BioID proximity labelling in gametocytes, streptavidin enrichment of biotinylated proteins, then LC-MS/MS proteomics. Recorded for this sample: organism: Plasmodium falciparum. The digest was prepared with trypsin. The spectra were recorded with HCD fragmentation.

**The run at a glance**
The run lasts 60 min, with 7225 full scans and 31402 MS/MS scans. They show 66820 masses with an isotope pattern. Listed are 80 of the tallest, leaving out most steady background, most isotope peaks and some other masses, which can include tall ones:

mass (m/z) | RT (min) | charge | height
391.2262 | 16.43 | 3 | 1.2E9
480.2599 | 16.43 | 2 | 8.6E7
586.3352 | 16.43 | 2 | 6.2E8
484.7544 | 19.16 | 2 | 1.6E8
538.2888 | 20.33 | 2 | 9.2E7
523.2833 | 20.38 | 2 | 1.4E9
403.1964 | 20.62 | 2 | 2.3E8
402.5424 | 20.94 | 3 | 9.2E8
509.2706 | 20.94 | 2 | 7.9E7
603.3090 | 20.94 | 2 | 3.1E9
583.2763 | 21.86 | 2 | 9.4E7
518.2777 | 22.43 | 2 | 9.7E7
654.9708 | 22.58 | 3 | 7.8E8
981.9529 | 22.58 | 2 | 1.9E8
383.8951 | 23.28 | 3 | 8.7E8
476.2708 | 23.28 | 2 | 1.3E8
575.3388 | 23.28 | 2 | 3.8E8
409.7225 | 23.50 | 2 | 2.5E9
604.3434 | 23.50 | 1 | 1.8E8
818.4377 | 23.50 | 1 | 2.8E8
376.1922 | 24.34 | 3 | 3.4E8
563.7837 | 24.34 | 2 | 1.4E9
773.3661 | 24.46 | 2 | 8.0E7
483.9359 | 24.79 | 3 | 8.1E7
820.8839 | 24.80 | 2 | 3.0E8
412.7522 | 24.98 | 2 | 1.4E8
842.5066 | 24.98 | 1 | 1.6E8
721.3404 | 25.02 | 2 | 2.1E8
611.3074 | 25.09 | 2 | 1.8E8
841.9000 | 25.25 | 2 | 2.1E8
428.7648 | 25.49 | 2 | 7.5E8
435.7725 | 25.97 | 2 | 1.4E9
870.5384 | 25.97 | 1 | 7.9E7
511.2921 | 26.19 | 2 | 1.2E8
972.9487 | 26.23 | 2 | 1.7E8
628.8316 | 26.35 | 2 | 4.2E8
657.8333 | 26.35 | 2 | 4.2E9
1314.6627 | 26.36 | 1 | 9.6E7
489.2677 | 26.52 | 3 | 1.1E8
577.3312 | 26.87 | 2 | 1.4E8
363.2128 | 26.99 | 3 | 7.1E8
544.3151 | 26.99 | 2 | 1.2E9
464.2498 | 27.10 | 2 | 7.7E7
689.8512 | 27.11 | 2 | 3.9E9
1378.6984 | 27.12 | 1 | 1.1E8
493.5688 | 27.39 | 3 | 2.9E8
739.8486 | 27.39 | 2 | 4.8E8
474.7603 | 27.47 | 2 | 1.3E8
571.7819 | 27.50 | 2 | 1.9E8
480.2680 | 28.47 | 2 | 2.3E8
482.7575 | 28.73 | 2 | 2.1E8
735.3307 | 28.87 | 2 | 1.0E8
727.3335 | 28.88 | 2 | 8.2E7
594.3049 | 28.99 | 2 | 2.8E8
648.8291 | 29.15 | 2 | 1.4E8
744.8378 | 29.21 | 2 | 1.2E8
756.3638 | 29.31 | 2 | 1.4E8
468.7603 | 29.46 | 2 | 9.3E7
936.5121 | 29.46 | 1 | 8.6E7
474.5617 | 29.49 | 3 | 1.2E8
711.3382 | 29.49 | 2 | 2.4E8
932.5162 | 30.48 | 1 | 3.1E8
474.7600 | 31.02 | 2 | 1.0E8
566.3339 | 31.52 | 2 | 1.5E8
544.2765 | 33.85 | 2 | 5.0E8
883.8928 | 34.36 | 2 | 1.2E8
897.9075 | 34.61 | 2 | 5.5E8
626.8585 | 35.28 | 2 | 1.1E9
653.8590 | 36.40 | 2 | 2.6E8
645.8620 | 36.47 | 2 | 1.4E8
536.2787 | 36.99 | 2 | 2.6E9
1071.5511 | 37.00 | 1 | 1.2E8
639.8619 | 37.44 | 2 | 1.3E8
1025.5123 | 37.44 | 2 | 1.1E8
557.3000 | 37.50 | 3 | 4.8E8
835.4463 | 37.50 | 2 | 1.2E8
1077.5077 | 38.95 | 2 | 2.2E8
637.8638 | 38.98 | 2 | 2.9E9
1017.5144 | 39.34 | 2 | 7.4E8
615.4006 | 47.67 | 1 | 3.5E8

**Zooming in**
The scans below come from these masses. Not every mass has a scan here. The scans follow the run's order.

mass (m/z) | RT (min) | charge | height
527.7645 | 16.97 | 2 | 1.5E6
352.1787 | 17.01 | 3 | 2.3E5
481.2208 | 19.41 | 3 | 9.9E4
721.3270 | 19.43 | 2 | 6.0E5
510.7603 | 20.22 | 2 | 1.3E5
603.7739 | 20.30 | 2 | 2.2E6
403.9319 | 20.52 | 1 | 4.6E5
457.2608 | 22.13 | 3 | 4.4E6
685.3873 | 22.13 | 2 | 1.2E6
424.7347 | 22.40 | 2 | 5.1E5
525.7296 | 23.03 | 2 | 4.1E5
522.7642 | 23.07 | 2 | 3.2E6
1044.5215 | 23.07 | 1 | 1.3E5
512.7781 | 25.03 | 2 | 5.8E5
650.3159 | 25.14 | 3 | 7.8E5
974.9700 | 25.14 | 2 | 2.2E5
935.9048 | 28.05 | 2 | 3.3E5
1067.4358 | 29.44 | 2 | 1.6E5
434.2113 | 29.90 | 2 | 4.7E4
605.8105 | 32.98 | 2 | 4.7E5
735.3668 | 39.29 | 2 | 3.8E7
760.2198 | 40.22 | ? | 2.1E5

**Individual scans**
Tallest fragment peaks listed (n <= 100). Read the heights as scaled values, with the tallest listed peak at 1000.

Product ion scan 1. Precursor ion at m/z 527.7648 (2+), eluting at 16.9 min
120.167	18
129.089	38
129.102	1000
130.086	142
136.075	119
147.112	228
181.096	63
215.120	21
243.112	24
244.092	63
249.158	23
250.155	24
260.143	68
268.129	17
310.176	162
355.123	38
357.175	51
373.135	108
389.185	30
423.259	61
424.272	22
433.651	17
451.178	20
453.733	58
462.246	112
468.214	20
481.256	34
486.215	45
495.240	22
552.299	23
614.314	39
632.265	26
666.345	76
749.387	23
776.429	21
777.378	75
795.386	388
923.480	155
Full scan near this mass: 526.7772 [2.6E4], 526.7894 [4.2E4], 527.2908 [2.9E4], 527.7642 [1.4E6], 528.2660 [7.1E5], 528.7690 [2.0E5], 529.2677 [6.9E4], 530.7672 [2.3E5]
Explained peaks: 147.112 [y1]; 310.176 [y2]; 423.259 [y3]; 552.299 [y4]; 666.345 [y5]; 795.386 [y6]; 923.480 [y7]; 462.246 [y7 2+]; 260.143 [b2]; 389.185 [b3]; 632.265 [b5]; 129.102 [y1-H2O]; 130.086 [y1-NH3]; 777.378 [y6-H2O]; 453.733 [y7-NH3 2+]; 243.112 [b2-NH3]; 244.092 [internal EN]; 355.123 [internal ENE-H2O]; 357.175 [internal NEL]; 373.135 [internal ENE]; 486.215 [internal ENEL]; 136.075 [Imm-Y]
Interpretation: MKENELYK (confident, 99%)

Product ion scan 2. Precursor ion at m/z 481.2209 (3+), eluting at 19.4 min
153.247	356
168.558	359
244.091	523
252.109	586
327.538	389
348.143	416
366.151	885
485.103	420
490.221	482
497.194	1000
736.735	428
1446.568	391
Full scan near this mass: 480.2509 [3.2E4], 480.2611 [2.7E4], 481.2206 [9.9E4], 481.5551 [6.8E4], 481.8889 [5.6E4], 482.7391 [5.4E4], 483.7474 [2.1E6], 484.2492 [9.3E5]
Explained peaks: 490.221 [y4]; 252.109 [b2]; 366.151 [b3]; 497.194 [b4]; 348.143 [b3-H2O]; 244.091 [internal NE]
Interpretation: HNNMLNEVDNNK (probable, 90%)

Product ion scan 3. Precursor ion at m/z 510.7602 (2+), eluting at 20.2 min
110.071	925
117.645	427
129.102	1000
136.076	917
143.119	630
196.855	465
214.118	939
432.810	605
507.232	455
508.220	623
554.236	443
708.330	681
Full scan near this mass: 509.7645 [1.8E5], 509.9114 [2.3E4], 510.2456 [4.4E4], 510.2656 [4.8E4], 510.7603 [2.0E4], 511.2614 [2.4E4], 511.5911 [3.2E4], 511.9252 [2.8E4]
Explained peaks: 508.220 [y4]; 708.330 [y6]; 214.118 [b2]; 129.102 [y1-H2O]
Interpretation: VNVSLSNC[Carbamidomethyl]K (probable, 90%)

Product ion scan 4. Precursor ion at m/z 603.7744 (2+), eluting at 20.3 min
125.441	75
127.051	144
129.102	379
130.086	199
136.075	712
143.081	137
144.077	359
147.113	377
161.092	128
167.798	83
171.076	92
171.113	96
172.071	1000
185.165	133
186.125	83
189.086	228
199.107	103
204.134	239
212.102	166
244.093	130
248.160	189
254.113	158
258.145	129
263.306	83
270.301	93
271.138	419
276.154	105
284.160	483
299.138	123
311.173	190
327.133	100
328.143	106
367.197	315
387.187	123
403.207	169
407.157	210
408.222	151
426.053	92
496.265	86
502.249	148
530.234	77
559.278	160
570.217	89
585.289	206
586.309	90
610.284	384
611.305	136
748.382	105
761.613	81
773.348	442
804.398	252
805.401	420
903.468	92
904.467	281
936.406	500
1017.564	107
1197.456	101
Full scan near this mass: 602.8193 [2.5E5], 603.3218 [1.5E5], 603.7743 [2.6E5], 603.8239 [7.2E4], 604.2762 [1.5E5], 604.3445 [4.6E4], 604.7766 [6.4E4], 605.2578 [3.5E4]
Explained peaks: 147.113 [y1]; 204.134 [y2]; 367.197 [y3]; 610.284 [y5]; 773.348 [y6]; 936.406 [y7]; 172.071 [b2]; 271.138 [b3]; 129.102 [y1-H2O]; 130.086 [y1-NH3]; 186.125 [y2-H2O]; 254.113 [b3-NH3]; 144.077 [a2]; 244.093 [internal NE]; 299.138 [internal YY-CO]; 327.133 [internal YY]; 407.157 [internal YNE]; 570.217 [internal YYNE]; 136.075 [Imm-Y]
Interpretation: NGVYYNEYGK (confident, 99%)

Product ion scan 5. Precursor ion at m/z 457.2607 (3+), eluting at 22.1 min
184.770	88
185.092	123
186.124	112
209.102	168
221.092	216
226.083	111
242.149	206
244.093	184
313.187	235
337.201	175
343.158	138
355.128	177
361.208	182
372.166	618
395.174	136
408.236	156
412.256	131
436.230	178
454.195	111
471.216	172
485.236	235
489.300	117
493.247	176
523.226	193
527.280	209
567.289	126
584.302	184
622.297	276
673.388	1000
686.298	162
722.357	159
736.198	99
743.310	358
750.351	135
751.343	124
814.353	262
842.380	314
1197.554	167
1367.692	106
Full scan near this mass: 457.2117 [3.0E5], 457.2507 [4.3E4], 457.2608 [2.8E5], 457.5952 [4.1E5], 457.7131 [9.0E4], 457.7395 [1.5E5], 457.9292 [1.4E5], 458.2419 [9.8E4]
Explained peaks: 361.208 [y3]; 489.300 [y4]; 673.388 [y6]; 337.201 [y6 2+]; 242.149 [b2]; 485.236 [b4]; 584.302 [b5]; 313.187 [internal PSK]; 343.158 [internal ENV]; 412.256 [internal PSKV]; 527.280 [internal PSKVD]
Interpretation: IQENVIPSKVDK (confident, 99%)

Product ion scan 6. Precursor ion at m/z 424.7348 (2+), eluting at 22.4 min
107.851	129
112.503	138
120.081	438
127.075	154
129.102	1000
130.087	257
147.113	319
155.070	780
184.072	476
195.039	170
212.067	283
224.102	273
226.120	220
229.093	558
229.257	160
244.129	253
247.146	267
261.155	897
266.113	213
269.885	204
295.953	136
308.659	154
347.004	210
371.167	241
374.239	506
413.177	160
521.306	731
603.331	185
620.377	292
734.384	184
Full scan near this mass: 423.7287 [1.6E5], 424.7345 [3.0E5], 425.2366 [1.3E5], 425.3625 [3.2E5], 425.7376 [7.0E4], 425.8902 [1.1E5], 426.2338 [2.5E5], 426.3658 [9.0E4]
Explained peaks: no assignments
Interpretation: not identified

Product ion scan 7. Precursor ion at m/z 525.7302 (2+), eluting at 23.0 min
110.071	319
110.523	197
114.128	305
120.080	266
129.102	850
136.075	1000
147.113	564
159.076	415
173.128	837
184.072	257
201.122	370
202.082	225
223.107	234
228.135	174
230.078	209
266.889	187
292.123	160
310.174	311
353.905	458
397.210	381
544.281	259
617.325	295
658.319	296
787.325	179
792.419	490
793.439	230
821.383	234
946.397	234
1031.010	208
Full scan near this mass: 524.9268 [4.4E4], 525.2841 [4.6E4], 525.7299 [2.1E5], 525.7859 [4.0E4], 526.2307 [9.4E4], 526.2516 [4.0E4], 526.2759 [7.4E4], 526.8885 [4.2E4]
Explained peaks: 147.113 [y1]; 310.174 [y2]; 397.210 [y3]; 544.281 [y4]; 658.319 [y5]; 821.383 [y6]; 230.078 [b2]; 129.102 [y1-H2O]; 202.082 [a2]; 120.080 [Imm-F]; 136.075 [Imm-Y]
Interpretation: NDYNFSYK (confident, 99%)

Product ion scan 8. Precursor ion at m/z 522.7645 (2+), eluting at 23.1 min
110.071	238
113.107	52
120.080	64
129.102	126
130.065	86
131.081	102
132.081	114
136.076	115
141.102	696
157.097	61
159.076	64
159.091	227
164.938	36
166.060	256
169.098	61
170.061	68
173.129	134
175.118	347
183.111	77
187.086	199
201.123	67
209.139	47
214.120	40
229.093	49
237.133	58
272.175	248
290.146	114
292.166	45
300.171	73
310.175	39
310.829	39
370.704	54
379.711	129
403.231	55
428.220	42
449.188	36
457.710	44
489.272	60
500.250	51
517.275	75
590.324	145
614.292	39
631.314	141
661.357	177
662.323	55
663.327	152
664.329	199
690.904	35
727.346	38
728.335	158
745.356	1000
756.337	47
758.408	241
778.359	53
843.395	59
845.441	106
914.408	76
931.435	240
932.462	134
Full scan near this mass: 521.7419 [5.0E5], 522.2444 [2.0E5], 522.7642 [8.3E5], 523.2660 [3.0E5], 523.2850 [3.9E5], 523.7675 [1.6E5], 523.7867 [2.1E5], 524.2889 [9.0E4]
Explained peaks: 175.118 [y1]; 290.146 [y2]; 403.231 [y3]; 517.275 [y4]; 631.314 [y5]; 745.356 [y6]; 931.435 [y7]; 300.171 [b2]; 500.250 [y4-NH3]; 614.292 [y5-NH3]; 727.346 [y6-H2O]; 728.335 [y6-NH3]; 914.408 [y7-NH3]; 457.710 [y7-NH3 2+]; 272.175 [a2]; 159.091 [Imm-W]
Interpretation: LWNNNIDR (confident, 99%)

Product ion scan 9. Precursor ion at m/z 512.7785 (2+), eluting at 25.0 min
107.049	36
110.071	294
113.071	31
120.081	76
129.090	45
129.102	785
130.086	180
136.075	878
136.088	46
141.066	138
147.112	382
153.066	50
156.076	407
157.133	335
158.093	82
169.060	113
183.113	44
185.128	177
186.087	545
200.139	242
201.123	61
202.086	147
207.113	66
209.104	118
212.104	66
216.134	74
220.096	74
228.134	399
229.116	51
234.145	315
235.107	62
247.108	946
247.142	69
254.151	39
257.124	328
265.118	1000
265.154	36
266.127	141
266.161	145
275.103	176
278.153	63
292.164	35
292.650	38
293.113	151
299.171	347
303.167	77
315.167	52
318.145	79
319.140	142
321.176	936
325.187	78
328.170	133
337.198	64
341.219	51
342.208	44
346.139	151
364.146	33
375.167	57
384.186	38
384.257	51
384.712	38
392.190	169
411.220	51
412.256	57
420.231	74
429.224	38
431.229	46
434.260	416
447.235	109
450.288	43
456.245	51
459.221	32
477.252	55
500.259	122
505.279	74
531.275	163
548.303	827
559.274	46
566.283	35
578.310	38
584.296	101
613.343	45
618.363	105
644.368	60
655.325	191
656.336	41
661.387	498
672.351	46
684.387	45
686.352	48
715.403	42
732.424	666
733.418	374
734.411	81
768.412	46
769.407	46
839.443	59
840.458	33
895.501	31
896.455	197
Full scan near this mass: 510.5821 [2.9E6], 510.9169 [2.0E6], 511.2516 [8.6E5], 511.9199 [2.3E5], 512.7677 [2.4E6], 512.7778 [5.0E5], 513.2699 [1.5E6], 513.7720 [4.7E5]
Explained peaks: 147.112 [y1]; 278.153 [y2]; 392.190 [y3]; 505.279 [y4]; 618.363 [y5]; 896.455 [y7]; 292.164 [b2]; 129.102 [y1-H2O]; 130.086 [y1-NH3]; 375.167 [y3-NH3]; 136.075 [Imm-Y]
Interpretation: KYDIINMK (probable, 90%)

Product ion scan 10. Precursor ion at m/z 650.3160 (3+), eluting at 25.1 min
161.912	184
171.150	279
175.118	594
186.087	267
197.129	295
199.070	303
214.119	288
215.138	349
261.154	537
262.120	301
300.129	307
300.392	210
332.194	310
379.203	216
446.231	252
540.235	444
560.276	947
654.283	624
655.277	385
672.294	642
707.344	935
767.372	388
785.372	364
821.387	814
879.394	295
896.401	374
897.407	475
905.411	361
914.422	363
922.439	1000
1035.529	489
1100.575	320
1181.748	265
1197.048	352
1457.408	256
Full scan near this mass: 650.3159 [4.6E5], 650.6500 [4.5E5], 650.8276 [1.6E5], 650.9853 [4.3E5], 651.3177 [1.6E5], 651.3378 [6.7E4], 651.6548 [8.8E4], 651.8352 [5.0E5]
Explained peaks: 261.154 [y2]; 332.194 [y3]; 446.231 [y4]; 560.276 [y5]; 707.344 [y6]; 821.387 [y7]; 922.439 [y8]; 1035.529 [y9]; 672.294 [b6]; 785.372 [b7]; 914.422 [b8]; 905.411 [y8-NH3]; 540.235 [b5-H2O]; 654.283 [b6-H2O]; 655.277 [b6-NH3]; 767.372 [b7-H2O]; 896.401 [b8-H2O]; 897.407 [b8-NH3]; 186.087 [internal AN]; 197.129 [internal IT-H2O]; 215.138 [internal IT]; 262.120 [internal NF]; 300.129 [internal NNA]
Interpretation: EDNKANIEITNFNNANK (confident, 99%)

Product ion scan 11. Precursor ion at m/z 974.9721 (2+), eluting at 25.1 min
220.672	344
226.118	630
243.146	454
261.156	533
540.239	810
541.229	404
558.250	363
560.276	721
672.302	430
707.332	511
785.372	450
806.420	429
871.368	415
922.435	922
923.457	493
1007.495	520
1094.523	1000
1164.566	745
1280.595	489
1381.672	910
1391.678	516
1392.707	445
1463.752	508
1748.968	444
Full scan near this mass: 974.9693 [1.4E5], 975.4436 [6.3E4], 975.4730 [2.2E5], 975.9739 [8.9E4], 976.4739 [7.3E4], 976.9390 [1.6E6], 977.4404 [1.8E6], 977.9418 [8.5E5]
The same neutral mass as scan 10, in a different charge state and at about the same time. Recurring here: scan 10's b6, b7, y2, y5 and y8.
Explained peaks: 261.156 [y2]; 560.276 [y5]; 922.435 [y8]; 1164.566 [y10]; 1391.678 [y12]; 558.250 [b5]; 672.302 [b6]; 785.372 [b7]; 243.146 [y2-H2O]; 540.239 [b5-H2O]; 541.229 [b5-NH3]
Interpretation: EDNKANIEITNFNNANK (probable, 90%)

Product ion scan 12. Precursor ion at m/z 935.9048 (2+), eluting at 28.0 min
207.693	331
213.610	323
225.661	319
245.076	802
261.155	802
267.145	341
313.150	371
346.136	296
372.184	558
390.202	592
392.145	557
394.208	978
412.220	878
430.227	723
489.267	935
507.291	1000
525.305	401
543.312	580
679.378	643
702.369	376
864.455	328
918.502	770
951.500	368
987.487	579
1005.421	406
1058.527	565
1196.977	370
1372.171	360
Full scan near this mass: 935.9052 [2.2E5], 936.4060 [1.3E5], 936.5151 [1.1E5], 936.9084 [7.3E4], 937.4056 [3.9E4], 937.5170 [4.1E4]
Explained peaks: 261.155 [y2]; 390.202 [y3]; 489.267 [y4]; 702.369 [y6]; 987.487 [y9]; 1058.527 [y10]; 245.076 [b2]; 392.145 [b3]; 372.184 [y3-H2O]
Interpretation: EDFFNC[Carbamidomethyl]AGNNNVVENK (confident, 99%)

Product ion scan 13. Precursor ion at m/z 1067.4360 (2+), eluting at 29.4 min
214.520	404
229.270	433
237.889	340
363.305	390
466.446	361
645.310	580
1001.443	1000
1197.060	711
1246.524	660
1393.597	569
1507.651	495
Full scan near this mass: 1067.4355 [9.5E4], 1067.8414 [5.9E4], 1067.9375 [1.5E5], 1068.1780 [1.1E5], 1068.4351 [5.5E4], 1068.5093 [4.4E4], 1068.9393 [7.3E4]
Explained peaks: 645.310 [y5]; 1001.443 [y8]; 1246.524 [y10]; 1393.597 [y11]; 1507.651 [y12]
Interpretation: YSMNMNFNMQNNNNNQR (probable, 90%)

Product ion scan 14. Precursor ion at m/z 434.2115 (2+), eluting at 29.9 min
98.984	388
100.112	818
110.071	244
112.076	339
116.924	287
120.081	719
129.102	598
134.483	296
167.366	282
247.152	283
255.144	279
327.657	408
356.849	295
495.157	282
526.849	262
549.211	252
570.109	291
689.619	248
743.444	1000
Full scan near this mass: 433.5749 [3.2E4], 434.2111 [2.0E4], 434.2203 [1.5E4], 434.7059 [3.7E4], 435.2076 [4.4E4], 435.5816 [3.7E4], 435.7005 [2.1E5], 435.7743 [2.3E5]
Explained peaks: no assignments
Interpretation: no reliable match

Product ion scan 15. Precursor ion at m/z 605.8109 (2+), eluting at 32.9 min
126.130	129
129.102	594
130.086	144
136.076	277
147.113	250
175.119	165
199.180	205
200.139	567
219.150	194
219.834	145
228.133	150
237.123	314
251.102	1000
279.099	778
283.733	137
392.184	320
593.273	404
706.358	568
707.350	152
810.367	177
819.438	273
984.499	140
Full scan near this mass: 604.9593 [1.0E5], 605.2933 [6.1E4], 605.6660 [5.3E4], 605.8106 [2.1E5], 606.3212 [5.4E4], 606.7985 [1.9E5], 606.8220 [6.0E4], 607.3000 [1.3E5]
Explained peaks: 147.113 [y1]; 593.273 [y5]; 706.358 [y6]; 279.099 [b2]; 392.184 [b3]; 129.102 [y1-H2O]; 130.086 [y1-NH3]; 251.102 [a2]; 136.076 [Imm-Y]
Interpretation: DYLLISNNMK (confident, 99%)

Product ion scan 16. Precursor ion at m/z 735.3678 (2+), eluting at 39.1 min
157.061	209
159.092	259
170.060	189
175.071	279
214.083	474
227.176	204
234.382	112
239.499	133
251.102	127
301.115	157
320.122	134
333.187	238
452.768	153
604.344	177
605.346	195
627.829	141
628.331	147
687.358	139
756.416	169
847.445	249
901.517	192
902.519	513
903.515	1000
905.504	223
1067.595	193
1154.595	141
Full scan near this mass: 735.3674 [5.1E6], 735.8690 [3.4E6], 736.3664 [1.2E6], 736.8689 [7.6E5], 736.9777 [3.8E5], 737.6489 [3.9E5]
Explained peaks: no assignments
Interpretation: not identified

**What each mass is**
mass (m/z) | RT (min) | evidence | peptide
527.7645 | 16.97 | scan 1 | MKENELYK
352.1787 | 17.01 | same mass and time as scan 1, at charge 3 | MKENELYK
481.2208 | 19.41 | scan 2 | HNNMLNEVDNNK
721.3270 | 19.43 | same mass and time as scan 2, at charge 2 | HNNMLNEVDNNK
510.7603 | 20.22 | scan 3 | VNVSLSNC[Carbamidomethyl]K
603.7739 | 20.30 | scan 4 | NGVYYNEYGK
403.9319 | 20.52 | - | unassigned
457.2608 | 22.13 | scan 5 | IQENVIPSKVDK
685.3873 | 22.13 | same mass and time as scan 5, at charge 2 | IQENVIPSKVDK
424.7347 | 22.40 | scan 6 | unassigned
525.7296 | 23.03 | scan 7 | NDYNFSYK
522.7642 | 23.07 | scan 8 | LWNNNIDR
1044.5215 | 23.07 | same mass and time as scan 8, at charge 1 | LWNNNIDR
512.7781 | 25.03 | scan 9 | KYDIINMK
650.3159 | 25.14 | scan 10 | EDNKANIEITNFNNANK
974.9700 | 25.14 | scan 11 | EDNKANIEITNFNNANK
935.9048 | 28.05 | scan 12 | EDFFNC[Carbamidomethyl]AGNNNVVENK
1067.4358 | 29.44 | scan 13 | YSMNMNFNMQNNNNNQR
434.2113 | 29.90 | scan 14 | unassigned
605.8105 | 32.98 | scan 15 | DYLLISNNMK
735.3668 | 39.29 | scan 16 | unassigned
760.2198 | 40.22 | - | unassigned